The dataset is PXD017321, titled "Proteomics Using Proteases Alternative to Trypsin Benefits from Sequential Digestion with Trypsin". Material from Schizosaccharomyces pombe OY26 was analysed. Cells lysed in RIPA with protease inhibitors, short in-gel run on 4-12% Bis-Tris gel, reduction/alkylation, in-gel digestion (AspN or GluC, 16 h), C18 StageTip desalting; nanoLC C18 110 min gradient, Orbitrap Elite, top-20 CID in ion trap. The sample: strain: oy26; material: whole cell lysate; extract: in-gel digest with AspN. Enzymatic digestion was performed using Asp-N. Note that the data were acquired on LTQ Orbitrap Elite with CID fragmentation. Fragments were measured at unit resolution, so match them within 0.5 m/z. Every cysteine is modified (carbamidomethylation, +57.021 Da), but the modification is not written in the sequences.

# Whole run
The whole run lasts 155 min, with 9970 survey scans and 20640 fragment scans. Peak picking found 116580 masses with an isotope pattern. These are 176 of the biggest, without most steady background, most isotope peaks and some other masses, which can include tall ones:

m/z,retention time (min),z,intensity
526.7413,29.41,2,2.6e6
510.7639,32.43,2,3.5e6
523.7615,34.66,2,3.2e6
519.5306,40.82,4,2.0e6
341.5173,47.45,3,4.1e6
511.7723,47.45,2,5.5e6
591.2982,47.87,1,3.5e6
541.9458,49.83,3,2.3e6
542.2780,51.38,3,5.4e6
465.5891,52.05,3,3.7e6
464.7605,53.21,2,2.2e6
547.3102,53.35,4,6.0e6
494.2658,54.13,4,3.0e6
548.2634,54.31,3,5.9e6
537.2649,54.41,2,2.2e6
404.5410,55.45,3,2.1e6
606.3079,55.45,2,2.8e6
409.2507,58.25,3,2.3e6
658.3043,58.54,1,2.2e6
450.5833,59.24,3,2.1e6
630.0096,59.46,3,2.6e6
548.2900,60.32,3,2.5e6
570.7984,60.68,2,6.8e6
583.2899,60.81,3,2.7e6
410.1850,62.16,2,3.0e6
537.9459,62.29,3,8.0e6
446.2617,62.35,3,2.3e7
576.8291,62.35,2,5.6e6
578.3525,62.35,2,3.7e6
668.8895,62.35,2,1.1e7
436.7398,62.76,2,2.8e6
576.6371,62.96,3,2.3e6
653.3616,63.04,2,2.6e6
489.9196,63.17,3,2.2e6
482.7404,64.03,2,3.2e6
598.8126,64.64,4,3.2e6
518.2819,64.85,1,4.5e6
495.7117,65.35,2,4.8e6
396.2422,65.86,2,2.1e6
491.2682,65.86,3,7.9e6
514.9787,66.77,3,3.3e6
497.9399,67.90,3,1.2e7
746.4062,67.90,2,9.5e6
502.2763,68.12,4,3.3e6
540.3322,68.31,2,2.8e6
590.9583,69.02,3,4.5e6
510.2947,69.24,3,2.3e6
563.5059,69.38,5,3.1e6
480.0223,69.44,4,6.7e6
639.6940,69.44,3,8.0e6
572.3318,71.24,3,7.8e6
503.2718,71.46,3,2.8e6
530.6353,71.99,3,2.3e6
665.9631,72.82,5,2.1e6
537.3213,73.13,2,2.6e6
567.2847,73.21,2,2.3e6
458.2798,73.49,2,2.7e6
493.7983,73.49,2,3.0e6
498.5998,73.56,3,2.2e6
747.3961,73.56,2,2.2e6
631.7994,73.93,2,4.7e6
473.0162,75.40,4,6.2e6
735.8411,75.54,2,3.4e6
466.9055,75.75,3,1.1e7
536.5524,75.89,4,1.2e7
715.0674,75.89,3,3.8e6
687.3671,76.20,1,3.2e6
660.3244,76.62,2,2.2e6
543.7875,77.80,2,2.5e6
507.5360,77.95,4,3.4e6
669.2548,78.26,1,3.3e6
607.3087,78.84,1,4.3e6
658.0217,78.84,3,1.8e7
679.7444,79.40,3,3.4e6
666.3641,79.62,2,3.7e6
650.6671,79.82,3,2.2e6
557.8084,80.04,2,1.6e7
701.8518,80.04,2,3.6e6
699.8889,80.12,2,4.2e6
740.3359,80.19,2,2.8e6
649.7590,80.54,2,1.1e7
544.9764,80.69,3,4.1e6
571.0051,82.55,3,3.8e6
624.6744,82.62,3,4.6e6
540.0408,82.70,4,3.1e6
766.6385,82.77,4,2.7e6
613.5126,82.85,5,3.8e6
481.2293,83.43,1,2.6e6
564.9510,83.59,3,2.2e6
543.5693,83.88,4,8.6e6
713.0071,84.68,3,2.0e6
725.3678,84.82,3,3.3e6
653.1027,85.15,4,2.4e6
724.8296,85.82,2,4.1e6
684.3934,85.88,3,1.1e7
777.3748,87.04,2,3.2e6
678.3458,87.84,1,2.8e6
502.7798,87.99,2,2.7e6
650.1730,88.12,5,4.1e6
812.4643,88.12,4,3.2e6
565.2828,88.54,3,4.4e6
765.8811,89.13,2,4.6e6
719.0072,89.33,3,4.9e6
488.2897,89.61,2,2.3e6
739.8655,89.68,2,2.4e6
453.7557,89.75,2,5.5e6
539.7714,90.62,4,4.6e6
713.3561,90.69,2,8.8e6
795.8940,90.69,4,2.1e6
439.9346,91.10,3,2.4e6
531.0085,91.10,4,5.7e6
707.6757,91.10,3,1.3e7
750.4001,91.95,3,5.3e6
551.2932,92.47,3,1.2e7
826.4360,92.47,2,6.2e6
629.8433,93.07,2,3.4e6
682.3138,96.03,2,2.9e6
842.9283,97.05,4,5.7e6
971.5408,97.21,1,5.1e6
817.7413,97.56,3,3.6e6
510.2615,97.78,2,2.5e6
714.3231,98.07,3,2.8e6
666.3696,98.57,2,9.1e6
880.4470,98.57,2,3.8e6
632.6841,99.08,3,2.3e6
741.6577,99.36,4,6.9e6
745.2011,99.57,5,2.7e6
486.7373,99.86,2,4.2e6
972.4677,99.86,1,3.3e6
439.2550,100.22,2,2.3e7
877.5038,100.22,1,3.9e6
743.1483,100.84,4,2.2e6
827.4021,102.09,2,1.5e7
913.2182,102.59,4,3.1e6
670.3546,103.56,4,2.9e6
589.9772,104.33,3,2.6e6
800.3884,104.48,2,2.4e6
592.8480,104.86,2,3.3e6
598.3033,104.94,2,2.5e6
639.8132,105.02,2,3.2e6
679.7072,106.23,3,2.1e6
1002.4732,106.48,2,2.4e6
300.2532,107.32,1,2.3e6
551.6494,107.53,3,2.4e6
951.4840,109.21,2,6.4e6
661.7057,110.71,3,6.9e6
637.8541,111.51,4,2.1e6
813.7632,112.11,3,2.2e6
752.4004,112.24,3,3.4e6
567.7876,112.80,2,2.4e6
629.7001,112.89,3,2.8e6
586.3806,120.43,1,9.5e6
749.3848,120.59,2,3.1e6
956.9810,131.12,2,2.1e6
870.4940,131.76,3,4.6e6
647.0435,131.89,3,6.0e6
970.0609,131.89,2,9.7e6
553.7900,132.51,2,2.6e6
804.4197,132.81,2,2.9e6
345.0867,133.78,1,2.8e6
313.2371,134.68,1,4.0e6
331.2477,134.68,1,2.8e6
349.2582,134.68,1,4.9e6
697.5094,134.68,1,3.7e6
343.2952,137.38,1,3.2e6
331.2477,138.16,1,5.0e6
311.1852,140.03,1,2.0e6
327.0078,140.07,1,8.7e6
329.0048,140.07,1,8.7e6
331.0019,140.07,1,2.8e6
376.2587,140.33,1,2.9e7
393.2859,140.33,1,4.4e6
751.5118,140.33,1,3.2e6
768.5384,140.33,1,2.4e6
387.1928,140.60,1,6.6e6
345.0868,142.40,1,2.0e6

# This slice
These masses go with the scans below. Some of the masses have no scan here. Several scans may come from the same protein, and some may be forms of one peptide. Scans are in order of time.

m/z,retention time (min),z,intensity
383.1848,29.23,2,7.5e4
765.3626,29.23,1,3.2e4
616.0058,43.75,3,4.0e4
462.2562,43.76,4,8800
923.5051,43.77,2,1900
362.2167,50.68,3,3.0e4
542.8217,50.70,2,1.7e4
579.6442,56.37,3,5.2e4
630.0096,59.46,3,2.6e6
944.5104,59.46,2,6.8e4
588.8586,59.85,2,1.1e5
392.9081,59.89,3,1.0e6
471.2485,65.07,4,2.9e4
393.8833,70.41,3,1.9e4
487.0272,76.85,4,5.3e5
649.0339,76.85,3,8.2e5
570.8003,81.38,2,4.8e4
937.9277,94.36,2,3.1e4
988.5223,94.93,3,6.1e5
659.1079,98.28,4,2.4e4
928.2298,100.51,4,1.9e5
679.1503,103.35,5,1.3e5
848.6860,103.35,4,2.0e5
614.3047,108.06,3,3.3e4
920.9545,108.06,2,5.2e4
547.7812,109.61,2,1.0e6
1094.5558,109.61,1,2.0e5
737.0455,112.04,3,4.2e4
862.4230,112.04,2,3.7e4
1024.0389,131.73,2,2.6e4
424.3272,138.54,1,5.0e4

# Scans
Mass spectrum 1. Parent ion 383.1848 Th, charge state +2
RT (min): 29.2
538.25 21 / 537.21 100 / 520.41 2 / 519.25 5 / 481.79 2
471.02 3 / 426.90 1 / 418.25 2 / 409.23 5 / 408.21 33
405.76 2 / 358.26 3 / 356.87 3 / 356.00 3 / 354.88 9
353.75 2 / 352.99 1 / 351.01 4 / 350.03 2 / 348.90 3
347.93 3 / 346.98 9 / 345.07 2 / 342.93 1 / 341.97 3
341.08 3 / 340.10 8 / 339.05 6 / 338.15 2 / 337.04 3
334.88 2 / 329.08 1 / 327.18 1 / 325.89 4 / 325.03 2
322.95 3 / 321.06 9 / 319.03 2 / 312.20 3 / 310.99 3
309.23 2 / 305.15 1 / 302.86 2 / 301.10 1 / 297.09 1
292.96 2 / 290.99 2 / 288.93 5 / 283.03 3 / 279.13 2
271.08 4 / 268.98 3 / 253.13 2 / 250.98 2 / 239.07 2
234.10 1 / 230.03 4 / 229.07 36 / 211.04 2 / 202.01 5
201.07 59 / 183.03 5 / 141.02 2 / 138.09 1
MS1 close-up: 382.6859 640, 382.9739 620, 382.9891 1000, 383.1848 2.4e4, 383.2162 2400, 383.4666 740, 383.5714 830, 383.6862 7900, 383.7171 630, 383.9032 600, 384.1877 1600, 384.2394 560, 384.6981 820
Peak identities: 537.21 -> y5, 201.07 -> a2, 229.07 -> b2, 408.21 -> y4, 538.25 -> y5+i, 321.06 -> y3, 340.10 -> b3-H2O, 519.25 -> y5-H2O, 409.23 -> y4+i, 358.26 -> b3, 520.41 -> y5-H2O+i
Best candidate: DLESSSK
How sure: near certain
From: Small ribosomal subunit protein eS7 (rps7, Q10101)

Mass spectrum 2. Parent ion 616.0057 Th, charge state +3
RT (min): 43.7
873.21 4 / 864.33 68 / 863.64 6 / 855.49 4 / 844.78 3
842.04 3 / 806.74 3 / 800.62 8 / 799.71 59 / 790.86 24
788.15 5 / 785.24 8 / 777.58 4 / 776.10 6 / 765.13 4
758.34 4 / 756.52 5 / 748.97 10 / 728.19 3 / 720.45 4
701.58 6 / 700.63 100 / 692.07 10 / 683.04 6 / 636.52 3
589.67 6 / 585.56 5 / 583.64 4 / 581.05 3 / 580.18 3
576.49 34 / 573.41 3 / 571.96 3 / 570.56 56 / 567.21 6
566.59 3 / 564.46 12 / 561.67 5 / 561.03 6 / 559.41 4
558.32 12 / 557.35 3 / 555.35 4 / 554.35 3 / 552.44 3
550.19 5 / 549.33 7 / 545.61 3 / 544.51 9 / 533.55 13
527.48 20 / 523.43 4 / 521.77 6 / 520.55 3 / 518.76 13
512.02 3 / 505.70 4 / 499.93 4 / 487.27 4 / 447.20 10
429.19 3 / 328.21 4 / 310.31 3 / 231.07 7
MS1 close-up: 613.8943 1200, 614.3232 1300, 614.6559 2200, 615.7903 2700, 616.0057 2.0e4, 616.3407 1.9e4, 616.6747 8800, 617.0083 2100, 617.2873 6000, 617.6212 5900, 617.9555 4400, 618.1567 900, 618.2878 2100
Peak identities: 700.63 -> b13(2+), 864.33 -> b16(2+), 799.71 -> b15(2+), 576.49 -> b16(3+), 790.86 -> b15-H2O(2+) or b15-NH3(2+), 533.55 -> b15(3+), 558.32 -> y5-NH3, 447.20 -> y4, 748.97 -> b14(2+), 559.41 -> y5-NH3+i
Best candidate: SALNKIVKRSSSQPTET
How sure: near certain
From: Small ribosomal subunit protein eS7 (rps7, Q10101)

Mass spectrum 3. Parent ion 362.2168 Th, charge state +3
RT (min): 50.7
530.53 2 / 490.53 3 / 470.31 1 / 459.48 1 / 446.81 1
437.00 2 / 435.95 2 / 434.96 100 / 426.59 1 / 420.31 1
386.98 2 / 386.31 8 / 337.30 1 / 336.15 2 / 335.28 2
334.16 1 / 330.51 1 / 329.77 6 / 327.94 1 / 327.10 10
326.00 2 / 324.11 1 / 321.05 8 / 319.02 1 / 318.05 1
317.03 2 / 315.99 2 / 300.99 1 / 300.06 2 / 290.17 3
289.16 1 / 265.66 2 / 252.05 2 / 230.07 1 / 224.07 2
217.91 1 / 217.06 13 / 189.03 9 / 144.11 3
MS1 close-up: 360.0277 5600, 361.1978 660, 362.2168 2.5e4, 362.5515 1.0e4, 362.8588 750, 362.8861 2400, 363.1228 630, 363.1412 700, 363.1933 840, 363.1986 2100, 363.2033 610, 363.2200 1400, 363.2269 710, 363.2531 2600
Peak identities: 434.96 -> y8(2+), 217.06 -> b2, 189.03 -> a2, 386.31 -> y7(2+), 329.77 -> y6(2+)
Best candidate: DTPIQAAKLK
How sure: near certain
From: PDZ domain-containing protein C23G3.12c (SPAC23G3.12c, Q9P7S1)

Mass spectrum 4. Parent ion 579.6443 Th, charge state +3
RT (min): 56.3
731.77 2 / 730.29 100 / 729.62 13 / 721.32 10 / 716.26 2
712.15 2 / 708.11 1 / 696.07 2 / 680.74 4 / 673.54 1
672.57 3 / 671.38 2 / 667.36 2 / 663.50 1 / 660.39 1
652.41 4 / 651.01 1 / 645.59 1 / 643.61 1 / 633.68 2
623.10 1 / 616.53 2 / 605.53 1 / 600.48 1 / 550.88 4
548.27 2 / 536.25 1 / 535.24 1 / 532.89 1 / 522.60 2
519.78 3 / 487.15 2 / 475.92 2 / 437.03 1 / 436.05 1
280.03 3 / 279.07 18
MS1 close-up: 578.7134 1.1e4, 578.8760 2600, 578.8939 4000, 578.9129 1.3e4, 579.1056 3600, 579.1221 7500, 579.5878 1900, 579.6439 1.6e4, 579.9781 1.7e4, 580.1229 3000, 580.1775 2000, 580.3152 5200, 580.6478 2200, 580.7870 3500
Peak identities: 730.29 -> b14(2+), 279.07 -> y2, 721.32 -> b14-H2O(2+) or b14-NH3(2+)
Best candidate: DKDKGLAVTSRSTVPY
How sure: toss-up
From: PDZ domain-containing protein C23G3.12c (SPAC23G3.12c, Q9P7S1), if the peptide is right

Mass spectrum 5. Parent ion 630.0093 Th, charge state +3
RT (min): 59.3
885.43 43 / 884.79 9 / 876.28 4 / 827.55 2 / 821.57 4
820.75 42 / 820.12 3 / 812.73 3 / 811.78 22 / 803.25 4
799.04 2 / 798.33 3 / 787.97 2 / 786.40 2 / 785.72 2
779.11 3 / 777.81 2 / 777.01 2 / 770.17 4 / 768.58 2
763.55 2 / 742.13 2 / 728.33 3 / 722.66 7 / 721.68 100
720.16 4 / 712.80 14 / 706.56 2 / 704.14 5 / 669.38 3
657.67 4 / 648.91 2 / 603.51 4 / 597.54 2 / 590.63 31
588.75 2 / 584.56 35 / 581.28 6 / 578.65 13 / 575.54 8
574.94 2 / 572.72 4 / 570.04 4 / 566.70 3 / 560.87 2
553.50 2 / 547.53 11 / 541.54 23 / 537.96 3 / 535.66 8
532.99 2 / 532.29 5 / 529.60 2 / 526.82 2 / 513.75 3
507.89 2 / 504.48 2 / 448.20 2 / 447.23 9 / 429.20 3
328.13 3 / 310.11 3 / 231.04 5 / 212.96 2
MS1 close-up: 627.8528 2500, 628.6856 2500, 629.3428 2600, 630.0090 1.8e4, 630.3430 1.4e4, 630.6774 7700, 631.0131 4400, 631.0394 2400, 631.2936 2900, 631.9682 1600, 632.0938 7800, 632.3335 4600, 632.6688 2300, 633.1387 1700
Relative to scan 2, this peptide measures about 42.01 Da heavier. The peaks in common include scan 2's y4. Moved by the same mass, divided by the ion's charge: that scan's b13(2+) to 721.68, b15(2+) to 820.75, b15(3+) to 547.53, b16(2+) to 885.43, b16(3+) to 590.63.
Peak identities: 721.68 -> b13(2+), 885.43 -> b16(2+), 820.75 -> b15(2+), 590.63 -> b16(3+), 541.54 -> b15-H2O(3+), 811.78 -> b15-H2O(2+), 712.80 -> b13-H2O(2+) or b13-NH3(2+), 547.53 -> b15(3+), 447.23 -> y4, 429.20 -> y4-H2O, 669.38 -> b6, 768.58 -> b7, 787.97 -> y14(2+), 526.82 -> b9(2+), 448.20 -> y4+i
Best candidate: [Acetyl]-SALNKIVKRSSSQPTET
How sure: near certain
From: Small ribosomal subunit protein eS7 (rps7, Q10101)

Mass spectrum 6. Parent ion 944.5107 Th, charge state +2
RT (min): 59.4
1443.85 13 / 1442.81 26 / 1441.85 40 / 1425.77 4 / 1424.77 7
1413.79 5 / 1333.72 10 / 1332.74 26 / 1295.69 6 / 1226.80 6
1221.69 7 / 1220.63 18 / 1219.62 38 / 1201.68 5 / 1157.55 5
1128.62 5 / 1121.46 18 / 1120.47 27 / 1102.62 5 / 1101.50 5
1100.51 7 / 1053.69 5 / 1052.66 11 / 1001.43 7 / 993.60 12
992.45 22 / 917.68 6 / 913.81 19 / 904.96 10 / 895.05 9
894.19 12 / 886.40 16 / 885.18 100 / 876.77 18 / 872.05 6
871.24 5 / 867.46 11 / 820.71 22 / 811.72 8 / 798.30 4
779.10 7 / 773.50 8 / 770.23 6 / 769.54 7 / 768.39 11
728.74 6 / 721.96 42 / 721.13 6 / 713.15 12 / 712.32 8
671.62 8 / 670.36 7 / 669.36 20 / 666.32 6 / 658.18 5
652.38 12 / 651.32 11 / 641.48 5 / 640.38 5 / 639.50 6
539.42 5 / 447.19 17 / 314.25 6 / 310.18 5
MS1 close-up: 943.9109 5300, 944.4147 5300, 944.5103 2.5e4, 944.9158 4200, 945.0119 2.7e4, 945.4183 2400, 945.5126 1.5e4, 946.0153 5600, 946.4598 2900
The same neutral mass as scan 5, in a different charge state and at about the same time. The peaks in common include that scan's b6, b7, b15(2+), b16(2+) and y4.
Peak identities: 885.18 -> b16(2+), 1441.85 -> b13, 1219.62 -> y11, 1120.47 -> y10, 1332.74 -> y12, 992.45 -> y9, 820.71 -> b15(2+), 669.36 -> b6, 1220.63 -> y11+i, 1121.46 -> y10+i, 447.19 -> y4, 652.38 -> b6-NH3, 993.60 -> y9+i, 651.32 -> b6-H2O, 1052.66 -> b9, 768.39 -> b7, 1333.72 -> y12+i, 1424.77 -> b13-NH3, 670.36 -> b6+i, 769.54 -> b7+i, 314.25 -> b3, 1226.80 -> b11, 1295.69 -> b12-H2O, 1102.62 -> y10-H2O, 1053.69 -> b9+i, 539.42 -> b5-NH3, 1201.68 -> y11-H2O, 641.48 -> a6, 1413.79 -> a13, 1425.77 -> b13-NH3+i
Best candidate: [Acetyl]-SALNKIVKRSSSQPTET
How sure: near certain
From: Small ribosomal subunit protein eS7 (rps7, Q10101)

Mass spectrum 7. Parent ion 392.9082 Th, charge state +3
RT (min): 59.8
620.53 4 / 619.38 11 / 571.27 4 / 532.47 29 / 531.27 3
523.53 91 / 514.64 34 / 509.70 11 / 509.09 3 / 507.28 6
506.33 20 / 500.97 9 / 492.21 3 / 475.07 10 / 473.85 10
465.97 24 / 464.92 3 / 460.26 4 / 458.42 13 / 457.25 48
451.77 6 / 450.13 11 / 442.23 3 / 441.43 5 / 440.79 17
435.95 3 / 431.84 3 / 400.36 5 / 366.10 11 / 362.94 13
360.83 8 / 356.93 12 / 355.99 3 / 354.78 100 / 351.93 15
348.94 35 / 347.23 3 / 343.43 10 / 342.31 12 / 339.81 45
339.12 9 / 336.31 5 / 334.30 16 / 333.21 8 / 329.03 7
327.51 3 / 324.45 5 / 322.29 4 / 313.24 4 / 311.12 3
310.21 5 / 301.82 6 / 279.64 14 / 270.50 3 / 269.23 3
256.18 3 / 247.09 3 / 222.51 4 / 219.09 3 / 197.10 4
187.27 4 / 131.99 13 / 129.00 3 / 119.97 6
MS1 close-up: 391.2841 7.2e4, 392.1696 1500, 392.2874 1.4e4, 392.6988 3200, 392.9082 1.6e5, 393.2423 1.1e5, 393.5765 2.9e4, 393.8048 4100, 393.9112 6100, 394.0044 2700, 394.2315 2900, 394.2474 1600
Peak identities: 354.78 -> y9(3+), 523.53 -> b9(2+), 457.25 -> b4, 506.33 -> y4, 440.79 -> b8-H2O(2+), 351.93 -> y6-H2O(2+), 279.64 -> b5(2+), 458.42 -> b4+i, 131.99 -> y1, 619.38 -> y5, 360.83 -> y6(2+), 507.28 -> y4+i, 310.21 -> y5(2+), 620.53 -> y5+i
Best candidate: DGRKTIKVFL
How sure: near certain
From: Small ribosomal subunit protein eS7 (rps7, Q10101)

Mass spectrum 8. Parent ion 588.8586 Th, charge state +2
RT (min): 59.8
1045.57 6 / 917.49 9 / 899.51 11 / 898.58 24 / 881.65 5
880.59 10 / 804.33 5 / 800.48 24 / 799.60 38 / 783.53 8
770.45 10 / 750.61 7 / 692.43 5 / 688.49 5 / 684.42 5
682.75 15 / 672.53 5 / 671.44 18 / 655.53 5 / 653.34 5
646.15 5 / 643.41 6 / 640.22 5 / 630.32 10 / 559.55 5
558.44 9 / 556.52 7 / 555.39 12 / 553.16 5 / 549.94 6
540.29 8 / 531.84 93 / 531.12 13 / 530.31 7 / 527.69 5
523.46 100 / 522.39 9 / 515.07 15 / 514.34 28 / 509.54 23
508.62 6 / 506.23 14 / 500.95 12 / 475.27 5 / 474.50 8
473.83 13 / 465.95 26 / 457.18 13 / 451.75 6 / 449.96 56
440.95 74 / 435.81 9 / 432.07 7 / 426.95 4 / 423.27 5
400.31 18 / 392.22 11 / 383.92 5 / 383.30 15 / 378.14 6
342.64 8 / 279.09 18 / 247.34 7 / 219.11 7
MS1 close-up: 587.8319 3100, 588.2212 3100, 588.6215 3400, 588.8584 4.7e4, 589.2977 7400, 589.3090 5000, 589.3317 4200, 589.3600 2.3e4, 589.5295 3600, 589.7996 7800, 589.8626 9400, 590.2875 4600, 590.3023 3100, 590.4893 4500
The same neutral mass as scan 7, in a different charge state and at about the same time. The peaks in common include scan 7's b4, b9(2+) and y4.
Peak identities: 523.46 -> b9(2+), 531.84 -> y9(2+), 440.95 -> b8-H2O(2+), 449.96 -> b8(2+), 799.60 -> b7, 800.48 -> b7+i, 898.58 -> b8, 671.44 -> b6, 279.09 -> y2, 400.31 -> b7(2+), 506.23 -> y4, 457.18 -> b4, 899.51 -> b8+i, 880.59 -> b8-H2O, 558.44 -> b5, 540.29 -> b5-H2O, 530.31 -> a5, 1045.57 -> b9, 643.41 -> a6, 378.14 -> y3, 653.34 -> b6-H2O, 672.53 -> b6+i, 881.65 -> b8-H2O+i
Best candidate: DGRKTIKVFL
How sure: near certain
From: Small ribosomal subunit protein eS7 (rps7, Q10101)

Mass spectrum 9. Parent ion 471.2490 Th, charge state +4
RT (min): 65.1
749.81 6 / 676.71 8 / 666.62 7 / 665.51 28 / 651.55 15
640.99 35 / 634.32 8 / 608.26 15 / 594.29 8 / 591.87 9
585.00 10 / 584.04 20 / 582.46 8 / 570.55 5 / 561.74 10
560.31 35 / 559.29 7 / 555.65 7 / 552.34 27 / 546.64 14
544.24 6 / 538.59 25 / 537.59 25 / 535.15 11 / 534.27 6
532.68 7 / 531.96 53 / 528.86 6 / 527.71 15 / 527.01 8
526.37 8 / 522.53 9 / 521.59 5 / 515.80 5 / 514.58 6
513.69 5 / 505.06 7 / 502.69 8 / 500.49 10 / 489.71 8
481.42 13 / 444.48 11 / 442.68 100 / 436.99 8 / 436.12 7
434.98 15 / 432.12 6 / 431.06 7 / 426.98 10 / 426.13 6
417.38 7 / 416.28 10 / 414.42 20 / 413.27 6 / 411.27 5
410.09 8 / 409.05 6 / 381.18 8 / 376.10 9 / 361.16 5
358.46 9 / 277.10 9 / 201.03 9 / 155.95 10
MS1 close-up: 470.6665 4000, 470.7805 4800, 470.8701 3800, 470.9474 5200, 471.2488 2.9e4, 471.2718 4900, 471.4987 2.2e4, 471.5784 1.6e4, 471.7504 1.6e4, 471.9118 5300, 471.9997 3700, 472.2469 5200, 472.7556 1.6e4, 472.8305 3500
Peak identities: 665.51 -> b12(2+), 584.04 -> b11(2+), 481.42 -> y12(3+), 416.28 -> y3, 155.95 -> y1, 201.03 -> a2
Best candidate: DIPDRSRVAVGYHFIH
How sure: very likely
From: PDZ domain-containing protein C23G3.12c (SPAC23G3.12c, Q9P7S1)

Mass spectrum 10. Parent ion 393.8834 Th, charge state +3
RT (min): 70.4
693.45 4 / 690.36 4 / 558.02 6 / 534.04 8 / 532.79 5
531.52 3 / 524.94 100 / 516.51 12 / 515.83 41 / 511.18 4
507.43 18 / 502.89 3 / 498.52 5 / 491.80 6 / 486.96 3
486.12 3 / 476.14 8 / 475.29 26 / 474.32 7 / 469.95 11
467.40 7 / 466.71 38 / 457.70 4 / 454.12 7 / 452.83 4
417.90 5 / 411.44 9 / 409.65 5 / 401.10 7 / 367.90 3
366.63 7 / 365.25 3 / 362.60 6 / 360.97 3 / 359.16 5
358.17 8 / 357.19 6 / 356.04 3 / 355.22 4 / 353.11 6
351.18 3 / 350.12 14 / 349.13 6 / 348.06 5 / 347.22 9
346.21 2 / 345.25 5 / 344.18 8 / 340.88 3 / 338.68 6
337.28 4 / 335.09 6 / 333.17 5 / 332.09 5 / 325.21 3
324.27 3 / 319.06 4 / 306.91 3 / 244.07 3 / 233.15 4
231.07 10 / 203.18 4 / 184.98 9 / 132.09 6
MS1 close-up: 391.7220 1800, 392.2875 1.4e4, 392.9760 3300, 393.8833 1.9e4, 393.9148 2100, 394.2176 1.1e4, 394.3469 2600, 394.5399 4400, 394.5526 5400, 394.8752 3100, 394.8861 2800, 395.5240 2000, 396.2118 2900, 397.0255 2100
Peak identities: 524.94 -> b9(2+), 515.83 -> b9-H2O(2+), 475.29 -> y8(2+), 231.07 -> b2, 411.44 -> y7(2+), 347.22 -> y6(2+), 132.09 -> y1, 233.15 -> y2, 693.45 -> y6
Best candidate: DDQKPIHITL
How sure: near certain
From: ATP-binding cassette transporter abc4 (abc4, Q9P7V2)

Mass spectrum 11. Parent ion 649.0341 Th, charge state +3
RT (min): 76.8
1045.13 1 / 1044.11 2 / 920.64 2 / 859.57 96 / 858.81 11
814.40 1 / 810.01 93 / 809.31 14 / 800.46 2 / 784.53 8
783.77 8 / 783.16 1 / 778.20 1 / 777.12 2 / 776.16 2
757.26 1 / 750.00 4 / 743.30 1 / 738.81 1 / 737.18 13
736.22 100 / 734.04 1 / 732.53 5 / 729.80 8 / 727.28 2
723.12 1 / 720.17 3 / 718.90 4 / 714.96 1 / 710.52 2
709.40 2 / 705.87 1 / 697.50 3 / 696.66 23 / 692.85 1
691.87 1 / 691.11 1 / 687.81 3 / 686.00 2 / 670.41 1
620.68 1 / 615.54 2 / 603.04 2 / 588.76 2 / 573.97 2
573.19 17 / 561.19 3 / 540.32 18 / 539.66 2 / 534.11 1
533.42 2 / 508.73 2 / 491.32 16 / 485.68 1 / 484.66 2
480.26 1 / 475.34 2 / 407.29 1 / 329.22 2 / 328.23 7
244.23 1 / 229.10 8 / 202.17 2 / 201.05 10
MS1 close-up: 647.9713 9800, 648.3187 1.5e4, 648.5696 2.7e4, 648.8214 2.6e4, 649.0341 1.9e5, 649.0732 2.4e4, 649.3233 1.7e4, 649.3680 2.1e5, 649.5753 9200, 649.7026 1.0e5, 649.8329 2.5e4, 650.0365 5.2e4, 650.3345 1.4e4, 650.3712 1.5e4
Peak identities: 736.22 -> y13(2+) or b13(2+), 540.32 -> y14(3+), 573.19 -> y15(3+), 491.32 -> y13(3+) or b13(3+), 809.31 -> y14(2+), 858.81 -> y15(2+), 201.05 -> a2, 229.10 -> b2, 784.53 -> b7-H2O, 328.23 -> b3, 732.53 -> y6, 687.81 -> y12(2+)
Best candidate: DIVFPTEIIGKRTRQAT
How sure: very likely
From: Small ribosomal subunit protein eS7 (rps7, Q10101)

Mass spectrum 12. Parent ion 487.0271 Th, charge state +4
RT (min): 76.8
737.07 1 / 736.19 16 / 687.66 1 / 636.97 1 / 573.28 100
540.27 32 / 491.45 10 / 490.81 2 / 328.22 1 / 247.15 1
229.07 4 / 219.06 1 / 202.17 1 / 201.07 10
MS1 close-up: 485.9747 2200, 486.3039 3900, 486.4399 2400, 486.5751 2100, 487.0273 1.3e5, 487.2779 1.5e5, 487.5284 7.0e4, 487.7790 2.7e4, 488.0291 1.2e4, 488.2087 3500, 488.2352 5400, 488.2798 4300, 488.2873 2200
The same neutral mass as scan 11, at another charge and at about the same time. Shared peaks include scan 11's b2, b3, y14(3+) and y15(3+).
Peak identities: 573.28 -> y15(3+), 540.27 -> y14(3+), 736.19 -> y13(2+) or b13(2+), 491.45 -> y13(3+) or b13(3+), 201.07 -> a2, 229.07 -> b2, 328.22 -> b3
Best candidate: DIVFPTEIIGKRTRQAT
How sure: very likely
From: Small ribosomal subunit protein eS7 (rps7, Q10101)

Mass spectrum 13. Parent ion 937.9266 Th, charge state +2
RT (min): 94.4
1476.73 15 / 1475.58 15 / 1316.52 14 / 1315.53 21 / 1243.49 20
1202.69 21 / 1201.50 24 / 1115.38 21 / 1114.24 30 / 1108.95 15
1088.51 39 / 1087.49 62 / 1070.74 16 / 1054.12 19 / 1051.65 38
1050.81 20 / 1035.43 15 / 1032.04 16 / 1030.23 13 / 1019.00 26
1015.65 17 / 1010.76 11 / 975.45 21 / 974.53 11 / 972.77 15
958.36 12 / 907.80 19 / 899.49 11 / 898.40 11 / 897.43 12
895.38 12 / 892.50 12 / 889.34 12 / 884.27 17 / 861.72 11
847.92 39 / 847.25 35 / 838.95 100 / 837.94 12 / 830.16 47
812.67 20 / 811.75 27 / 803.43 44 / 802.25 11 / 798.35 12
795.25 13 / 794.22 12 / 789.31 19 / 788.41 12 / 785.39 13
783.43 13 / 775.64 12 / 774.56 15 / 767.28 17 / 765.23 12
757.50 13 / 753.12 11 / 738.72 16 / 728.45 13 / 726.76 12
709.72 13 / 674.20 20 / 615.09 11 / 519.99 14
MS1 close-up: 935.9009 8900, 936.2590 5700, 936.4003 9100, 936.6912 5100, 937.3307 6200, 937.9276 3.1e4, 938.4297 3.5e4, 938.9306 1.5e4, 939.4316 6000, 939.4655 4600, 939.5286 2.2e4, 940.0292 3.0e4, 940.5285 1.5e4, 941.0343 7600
Peak identities: 1087.49 -> b9, 1088.51 -> b9+i, 847.25 -> b14(2+), 1114.24 -> y9, 1201.50 -> b10, 1202.69 -> b10+i, 1115.38 -> y9+i, 1315.53 -> b11, 674.20 -> y5, 884.27 -> y7-NH3, 1476.73 -> b12+i, 1475.58 -> b12, 1316.52 -> b11+i, 519.99 -> b4, 958.36 -> y8, 889.34 -> a7, 974.53 -> b8
Best candidate: DQFELQRGLNNCFAY
How sure: near certain
From: Cytochrome c oxidase subunit 6, mitochondrial (cox6, Q9UTF6)

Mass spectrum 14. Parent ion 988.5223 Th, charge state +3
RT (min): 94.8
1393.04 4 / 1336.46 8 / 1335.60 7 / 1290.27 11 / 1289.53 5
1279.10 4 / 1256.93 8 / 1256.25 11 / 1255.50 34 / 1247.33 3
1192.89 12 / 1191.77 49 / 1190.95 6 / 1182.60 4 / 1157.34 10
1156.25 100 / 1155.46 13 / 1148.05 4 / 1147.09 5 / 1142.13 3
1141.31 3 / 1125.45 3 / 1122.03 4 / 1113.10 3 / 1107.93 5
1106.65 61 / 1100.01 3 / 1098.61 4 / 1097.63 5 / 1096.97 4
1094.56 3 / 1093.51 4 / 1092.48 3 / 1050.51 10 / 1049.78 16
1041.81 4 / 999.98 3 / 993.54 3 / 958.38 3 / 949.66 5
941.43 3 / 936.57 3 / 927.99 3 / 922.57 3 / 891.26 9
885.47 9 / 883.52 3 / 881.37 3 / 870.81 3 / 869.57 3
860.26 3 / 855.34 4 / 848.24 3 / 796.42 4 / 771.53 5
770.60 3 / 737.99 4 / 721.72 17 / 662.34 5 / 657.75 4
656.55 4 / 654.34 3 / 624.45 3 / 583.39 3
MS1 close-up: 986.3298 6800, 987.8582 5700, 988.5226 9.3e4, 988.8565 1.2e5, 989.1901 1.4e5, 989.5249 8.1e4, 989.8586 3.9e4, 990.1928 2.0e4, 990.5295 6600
Peak identities: 1255.50 -> b23(2+), 721.72 -> b13(2+), 1049.78 -> b19(2+), 1155.46 -> b21(2+), 885.47 -> b16(2+), 583.39 -> y4, 654.34 -> y5
Best candidate: [Acetyl]-SALNKIVKRSSSQPTETDLLVAQCLY
How sure: very likely
From: Small ribosomal subunit protein eS7 (rps7, Q10101)

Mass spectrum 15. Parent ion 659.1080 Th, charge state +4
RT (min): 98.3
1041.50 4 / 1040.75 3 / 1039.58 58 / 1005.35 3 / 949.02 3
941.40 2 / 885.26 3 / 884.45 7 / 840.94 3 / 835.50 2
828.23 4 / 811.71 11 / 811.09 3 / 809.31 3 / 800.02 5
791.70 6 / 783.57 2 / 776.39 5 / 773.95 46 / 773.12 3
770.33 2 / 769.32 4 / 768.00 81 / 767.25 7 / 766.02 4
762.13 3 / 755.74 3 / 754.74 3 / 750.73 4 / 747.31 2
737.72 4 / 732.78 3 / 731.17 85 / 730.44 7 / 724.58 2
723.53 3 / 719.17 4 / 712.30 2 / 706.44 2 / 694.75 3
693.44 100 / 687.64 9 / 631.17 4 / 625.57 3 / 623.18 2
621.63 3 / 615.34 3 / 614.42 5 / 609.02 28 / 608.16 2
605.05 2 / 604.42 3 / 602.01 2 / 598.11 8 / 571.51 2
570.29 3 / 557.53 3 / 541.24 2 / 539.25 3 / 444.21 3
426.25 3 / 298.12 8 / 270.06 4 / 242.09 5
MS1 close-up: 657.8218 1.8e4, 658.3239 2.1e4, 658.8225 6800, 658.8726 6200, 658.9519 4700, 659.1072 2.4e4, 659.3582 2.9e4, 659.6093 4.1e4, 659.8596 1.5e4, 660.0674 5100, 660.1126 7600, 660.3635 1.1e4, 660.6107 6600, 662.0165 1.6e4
Peak identities: 693.44 -> y18(3+), 731.17 -> y19(3+), 598.11 -> y10(2+), 444.21 -> b4, 570.29 -> y4
Best candidate: DSIQIPAEVVHLHPTQNLAFIKY
How sure: near certain
From: PDZ domain-containing protein C23G3.12c (SPAC23G3.12c, Q9P7S1)

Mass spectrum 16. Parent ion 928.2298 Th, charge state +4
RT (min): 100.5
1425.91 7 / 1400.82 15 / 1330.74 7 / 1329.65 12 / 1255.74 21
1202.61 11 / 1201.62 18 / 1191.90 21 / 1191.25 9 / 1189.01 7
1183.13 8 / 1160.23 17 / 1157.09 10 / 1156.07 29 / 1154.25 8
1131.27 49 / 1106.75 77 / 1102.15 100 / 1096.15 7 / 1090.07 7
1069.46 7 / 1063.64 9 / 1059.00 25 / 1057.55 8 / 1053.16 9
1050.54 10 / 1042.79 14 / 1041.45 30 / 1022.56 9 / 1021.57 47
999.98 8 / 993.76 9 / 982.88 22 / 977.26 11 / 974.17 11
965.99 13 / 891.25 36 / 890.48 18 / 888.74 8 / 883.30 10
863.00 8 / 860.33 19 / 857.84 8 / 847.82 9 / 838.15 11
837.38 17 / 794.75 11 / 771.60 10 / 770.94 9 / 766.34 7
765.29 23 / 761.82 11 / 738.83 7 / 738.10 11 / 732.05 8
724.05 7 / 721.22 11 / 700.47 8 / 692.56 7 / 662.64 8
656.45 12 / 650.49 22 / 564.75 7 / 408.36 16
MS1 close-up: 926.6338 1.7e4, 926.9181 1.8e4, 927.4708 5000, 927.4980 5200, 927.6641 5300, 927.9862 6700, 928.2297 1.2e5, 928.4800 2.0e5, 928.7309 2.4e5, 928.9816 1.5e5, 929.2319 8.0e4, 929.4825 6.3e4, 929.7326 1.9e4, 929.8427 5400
Peak identities: 1041.45 -> y9, 1156.07 -> b21(2+), 765.29 -> y7, 982.88 -> b26(3+), 650.49 -> y6, 1201.62 -> y10, 837.38 -> b23(3+), 408.36 -> y4, 1400.82 -> y12, 1329.65 -> y11, 1202.61 -> y10+i, 794.75 -> b22(3+), 738.10 -> b20(3+), 770.94 -> b21(3+), 1191.25 -> b22(2+), 662.64 -> b18(3+), 766.34 -> y7+i, 1330.74 -> y11+i
Best candidate: [Acetyl]-SALNKIVKRSSSQPTETDLLVAQCLYDLESSSK
How sure: very likely
From: Small ribosomal subunit protein eS7 (rps7, Q10101)

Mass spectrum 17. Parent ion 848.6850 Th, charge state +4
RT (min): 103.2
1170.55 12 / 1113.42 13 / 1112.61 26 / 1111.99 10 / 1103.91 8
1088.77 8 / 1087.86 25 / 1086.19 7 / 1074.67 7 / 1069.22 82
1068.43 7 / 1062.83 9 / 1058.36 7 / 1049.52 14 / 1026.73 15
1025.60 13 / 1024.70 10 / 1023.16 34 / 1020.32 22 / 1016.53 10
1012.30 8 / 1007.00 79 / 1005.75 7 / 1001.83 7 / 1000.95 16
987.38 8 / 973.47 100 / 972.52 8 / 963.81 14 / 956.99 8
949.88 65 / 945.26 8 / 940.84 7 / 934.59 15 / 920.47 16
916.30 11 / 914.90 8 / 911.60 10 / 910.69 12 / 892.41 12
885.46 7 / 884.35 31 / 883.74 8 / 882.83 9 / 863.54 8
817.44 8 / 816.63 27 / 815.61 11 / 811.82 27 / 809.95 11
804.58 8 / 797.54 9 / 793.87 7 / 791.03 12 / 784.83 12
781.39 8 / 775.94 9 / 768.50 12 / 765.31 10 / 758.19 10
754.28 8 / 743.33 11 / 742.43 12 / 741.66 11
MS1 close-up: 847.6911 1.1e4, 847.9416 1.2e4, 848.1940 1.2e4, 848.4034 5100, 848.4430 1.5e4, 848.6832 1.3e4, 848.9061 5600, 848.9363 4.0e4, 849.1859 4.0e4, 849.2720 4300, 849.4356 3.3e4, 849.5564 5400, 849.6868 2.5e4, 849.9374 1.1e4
Peak identities: 884.35 -> y17(2+), 892.41 -> b16(2+)
Best candidate: DYKLGSFSSVYHKLTGKNVTFEFPVATGEGL
How sure: very likely
From: Small ribosomal subunit protein eS7 (rps7, Q10101)

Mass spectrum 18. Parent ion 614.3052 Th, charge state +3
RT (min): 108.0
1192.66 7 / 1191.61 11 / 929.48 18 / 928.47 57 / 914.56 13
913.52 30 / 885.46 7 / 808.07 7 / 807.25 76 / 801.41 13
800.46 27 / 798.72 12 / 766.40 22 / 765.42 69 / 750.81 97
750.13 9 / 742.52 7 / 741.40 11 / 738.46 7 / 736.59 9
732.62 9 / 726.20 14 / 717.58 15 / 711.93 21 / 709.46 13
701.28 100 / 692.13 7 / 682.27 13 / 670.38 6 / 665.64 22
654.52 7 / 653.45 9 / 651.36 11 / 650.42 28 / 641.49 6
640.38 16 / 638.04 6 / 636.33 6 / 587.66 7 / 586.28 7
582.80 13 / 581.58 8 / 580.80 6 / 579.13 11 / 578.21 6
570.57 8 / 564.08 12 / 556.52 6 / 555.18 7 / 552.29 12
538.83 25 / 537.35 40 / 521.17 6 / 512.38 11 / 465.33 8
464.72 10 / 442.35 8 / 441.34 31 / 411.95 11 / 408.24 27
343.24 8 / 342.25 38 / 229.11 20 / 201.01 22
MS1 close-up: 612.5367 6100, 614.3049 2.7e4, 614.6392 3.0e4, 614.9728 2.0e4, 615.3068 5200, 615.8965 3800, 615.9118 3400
Against scan 1, this peptide measures about 1075.54 Da heavier. Recurring here: that scan's b2, y4 and y5.
Peak identities: 701.28 -> y12(2+), 750.81 -> y13(2+), 807.25 -> y14(2+), 765.42 -> y7, 928.47 -> y8, 537.35 -> y5, 342.25 -> b3, 441.34 -> b4, 913.52 -> b8, 650.42 -> y6, 408.24 -> y4, 800.46 -> b7, 538.83 -> b9(2+), 766.40 -> y7+i, 665.64 -> y11(2+), 229.11 -> b2, 929.48 -> y8+i, 640.38 -> b6, 717.58 -> b12(2+), 914.56 -> b8+i, 801.41 -> b7+i, 1191.61 -> b10, 512.38 -> b5, 651.36 -> y6+i, 741.40 -> y13-H2O(2+), 464.72 -> y8(2+), 442.35 -> b4+i, 1192.66 -> b10+i, 521.17 -> y9(2+), 641.49 -> b6+i
Best candidate: DLLVAQCLYDLESSSK
How sure: near certain
From: Small ribosomal subunit protein eS7 (rps7, Q10101)

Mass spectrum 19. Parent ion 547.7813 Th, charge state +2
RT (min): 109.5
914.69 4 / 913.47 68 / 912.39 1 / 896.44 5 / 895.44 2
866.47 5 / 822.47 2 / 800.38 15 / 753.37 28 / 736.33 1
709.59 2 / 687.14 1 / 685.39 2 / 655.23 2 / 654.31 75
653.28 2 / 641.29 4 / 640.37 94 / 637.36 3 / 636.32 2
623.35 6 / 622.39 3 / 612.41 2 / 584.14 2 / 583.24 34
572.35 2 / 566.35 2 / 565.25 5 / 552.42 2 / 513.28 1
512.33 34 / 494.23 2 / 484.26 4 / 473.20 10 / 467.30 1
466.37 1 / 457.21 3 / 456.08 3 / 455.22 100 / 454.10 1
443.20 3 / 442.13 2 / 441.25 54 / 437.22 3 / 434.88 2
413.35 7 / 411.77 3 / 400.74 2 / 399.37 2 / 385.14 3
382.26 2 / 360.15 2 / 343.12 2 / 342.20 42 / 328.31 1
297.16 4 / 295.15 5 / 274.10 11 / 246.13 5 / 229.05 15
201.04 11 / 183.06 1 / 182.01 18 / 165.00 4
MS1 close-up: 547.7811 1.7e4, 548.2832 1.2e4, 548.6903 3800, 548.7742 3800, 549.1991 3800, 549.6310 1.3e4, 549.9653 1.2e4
Relative to scan 18, the neutral mass is about 746.35 Da lighter. Shared peaks include that scan's b2, b3, b4, b5, b6, b7 and b8. Shifted by that mass: that scan's y8 to 182.01 (y1 here).
Peak identities: 455.22 -> y3, 640.37 -> b6, 654.31 -> y5, 913.47 -> b8, 441.25 -> b4, 342.20 -> b3, 512.33 -> b5, 583.24 -> y4, 753.37 -> y6, 182.01 -> y1, 229.05 -> b2, 800.38 -> b7, 201.04 -> a2, 413.35 -> a4, 623.35 -> b6-NH3, 866.47 -> y7, 295.15 -> y2, 565.25 -> y4-H2O, 896.44 -> b8-NH3, 641.29 -> b6+i, 484.26 -> a5, 165.00 -> y1-NH3, 437.22 -> y3-H2O, 456.08 -> y3+i, 637.36 -> y5-NH3, 622.39 -> b6-H2O, 442.13 -> b4+i, 566.35 -> y4-H2O+i, 655.23 -> y5+i, 494.23 -> b5-H2O, 584.14 -> y4+i, 513.28 -> b5+i
Best candidate: DLLVAQCLY
How sure: near certain
From: Small ribosomal subunit protein eS7 (rps7, Q10101)

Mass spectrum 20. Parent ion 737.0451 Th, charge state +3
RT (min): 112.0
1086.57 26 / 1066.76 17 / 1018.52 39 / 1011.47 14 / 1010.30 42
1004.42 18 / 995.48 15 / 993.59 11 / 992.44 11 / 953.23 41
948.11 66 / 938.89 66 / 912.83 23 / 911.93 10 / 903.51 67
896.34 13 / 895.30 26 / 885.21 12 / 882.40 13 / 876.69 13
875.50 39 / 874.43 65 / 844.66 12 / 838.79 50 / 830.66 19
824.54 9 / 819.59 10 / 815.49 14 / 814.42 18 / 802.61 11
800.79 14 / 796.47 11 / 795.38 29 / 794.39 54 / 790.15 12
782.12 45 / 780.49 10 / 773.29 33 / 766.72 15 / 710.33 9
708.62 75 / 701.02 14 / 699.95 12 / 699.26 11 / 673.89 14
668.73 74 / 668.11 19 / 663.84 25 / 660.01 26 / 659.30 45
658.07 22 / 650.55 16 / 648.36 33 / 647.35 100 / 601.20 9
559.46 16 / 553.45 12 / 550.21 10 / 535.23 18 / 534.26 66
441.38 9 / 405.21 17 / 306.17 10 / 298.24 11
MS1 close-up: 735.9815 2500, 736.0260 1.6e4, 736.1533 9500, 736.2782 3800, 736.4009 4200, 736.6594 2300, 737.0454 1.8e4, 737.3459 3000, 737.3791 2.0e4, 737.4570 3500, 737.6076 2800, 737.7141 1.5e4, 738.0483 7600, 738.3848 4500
Peak identities: 647.35 -> y5, 708.62 -> b13(2+), 668.73 -> y11(2+), 534.26 -> y4, 874.43 -> b8, 794.39 -> y6, 838.79 -> b15(2+), 782.12 -> b14(2+), 1010.30 -> y8, 875.50 -> b8+i, 648.36 -> y5+i, 795.38 -> y6+i, 1086.57 -> b10, 895.30 -> y7, 658.07 -> b12(2+), 830.66 -> y14(2+), 535.23 -> y4+i, 405.21 -> y3, 1011.47 -> y8+i, 896.34 -> y7+i, 992.44 -> y8-H2O, 306.17 -> y2, 911.93 -> y15(2+), 550.21 -> b5
Best candidate: DSIAYKPVPDLDTFIEVMR
How sure: near certain
From: PDZ domain-containing protein C23G3.12c (SPAC23G3.12c, Q9P7S1)

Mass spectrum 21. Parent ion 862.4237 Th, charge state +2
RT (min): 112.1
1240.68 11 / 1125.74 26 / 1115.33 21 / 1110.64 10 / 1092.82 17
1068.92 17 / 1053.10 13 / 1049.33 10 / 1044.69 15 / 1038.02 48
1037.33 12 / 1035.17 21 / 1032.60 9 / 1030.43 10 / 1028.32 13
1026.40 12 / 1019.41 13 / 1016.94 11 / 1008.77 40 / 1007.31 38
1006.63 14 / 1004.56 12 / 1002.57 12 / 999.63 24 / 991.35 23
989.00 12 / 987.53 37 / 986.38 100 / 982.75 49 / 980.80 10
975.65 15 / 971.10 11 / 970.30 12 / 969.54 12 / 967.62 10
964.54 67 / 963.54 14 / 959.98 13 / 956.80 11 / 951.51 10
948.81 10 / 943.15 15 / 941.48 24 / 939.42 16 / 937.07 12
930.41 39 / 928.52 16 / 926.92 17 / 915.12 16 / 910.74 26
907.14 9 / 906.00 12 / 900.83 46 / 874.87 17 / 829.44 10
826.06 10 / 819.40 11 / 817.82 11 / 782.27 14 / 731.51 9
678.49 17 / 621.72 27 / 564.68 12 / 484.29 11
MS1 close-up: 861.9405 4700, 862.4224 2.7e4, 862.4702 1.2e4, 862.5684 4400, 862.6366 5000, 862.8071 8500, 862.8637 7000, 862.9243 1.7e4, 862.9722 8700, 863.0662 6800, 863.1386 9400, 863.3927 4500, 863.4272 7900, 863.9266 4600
Peak identities: none made
Best candidate: none found

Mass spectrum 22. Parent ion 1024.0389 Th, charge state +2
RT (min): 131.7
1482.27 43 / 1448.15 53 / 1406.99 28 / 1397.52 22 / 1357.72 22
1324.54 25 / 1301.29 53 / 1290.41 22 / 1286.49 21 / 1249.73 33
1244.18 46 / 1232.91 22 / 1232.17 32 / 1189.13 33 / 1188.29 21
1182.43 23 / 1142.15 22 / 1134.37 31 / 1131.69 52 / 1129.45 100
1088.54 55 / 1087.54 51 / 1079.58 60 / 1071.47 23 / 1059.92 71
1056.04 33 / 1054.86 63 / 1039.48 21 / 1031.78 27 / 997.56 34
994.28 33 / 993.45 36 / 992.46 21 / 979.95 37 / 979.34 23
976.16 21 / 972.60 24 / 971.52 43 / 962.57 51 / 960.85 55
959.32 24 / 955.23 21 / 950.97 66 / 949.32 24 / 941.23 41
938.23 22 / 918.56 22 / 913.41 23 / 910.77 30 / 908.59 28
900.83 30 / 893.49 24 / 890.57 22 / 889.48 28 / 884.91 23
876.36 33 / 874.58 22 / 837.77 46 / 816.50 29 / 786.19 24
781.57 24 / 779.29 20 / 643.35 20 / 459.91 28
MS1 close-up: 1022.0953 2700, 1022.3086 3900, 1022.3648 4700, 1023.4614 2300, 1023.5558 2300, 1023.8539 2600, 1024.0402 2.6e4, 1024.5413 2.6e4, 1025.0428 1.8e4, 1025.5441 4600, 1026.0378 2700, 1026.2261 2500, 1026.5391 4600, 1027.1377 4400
Peak identities: 1059.92 -> y10, 960.85 -> y9, 816.50 -> b8
Best candidate: DLGAAQFITAVNGVTTLNLE
How sure: toss-up
From: PDZ domain-containing protein C23G3.12c (SPAC23G3.12c, Q9P7S1), if the peptide is right

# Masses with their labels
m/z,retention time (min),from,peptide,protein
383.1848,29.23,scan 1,DLESSSK,rps7
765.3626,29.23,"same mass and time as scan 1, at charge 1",DLESSSK,rps7
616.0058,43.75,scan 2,SALNKIVKRSSSQPTET,rps7
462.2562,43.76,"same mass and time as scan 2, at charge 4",SALNKIVKRSSSQPTET,rps7
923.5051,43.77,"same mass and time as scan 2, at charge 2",SALNKIVKRSSSQPTET,rps7
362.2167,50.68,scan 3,DTPIQAAKLK,SPAC23G3.12c
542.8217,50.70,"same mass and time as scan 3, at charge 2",DTPIQAAKLK,SPAC23G3.12c
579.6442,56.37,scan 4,DKDKGLAVTSRSTVPY (uncertain),"SPAC23G3.12c, if the peptide is right"
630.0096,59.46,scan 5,[Acetyl]-SALNKIVKRSSSQPTET,rps7
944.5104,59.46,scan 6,[Acetyl]-SALNKIVKRSSSQPTET,rps7
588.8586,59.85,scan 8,DGRKTIKVFL,rps7
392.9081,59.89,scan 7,DGRKTIKVFL,rps7
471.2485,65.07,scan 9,DIPDRSRVAVGYHFIH,SPAC23G3.12c
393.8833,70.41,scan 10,DDQKPIHITL,abc4
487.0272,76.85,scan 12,DIVFPTEIIGKRTRQAT,rps7
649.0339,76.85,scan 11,DIVFPTEIIGKRTRQAT,rps7
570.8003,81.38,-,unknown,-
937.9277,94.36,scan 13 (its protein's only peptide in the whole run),DQFELQRGLNNCFAY,cox6 (rests on one peptide)
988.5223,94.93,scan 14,[Acetyl]-SALNKIVKRSSSQPTETDLLVAQCLY,rps7
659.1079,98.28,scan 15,DSIQIPAEVVHLHPTQNLAFIKY,SPAC23G3.12c
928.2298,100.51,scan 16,[Acetyl]-SALNKIVKRSSSQPTETDLLVAQCLYDLESSSK,rps7
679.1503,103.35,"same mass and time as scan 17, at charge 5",DYKLGSFSSVYHKLTGKNVTFEFPVATGEGL,rps7
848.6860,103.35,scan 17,DYKLGSFSSVYHKLTGKNVTFEFPVATGEGL,rps7
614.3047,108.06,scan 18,DLLVAQCLYDLESSSK,rps7
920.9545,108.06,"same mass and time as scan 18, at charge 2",DLLVAQCLYDLESSSK,rps7
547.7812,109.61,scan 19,DLLVAQCLY,rps7
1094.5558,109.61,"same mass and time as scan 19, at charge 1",DLLVAQCLY,rps7
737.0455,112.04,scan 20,DSIAYKPVPDLDTFIEVMR,SPAC23G3.12c
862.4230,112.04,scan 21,unknown,-
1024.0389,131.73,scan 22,DLGAAQFITAVNGVTTLNLE (uncertain),"SPAC23G3.12c, if the peptide is right"
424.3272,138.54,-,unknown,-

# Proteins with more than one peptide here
- Scans 1, 2, 5, 6, 7, 8, 11, 12, 14, 16, 17, 18 and 19: 9 peptides of Small ribosomal subunit protein eS7 (rps7, Q10101). These scans cover residues 2-34, 130-156 and 165-195 of its 195 residues.
- Scans 3, 9, 15 and 20: 4 peptides of PDZ domain-containing protein C23G3.12c (SPAC23G3.12c, Q9P7S1). These scans cover residues 425-459, 583-605 and 612-621 of its 996 residues. Scans 4 and 22 may belong here too.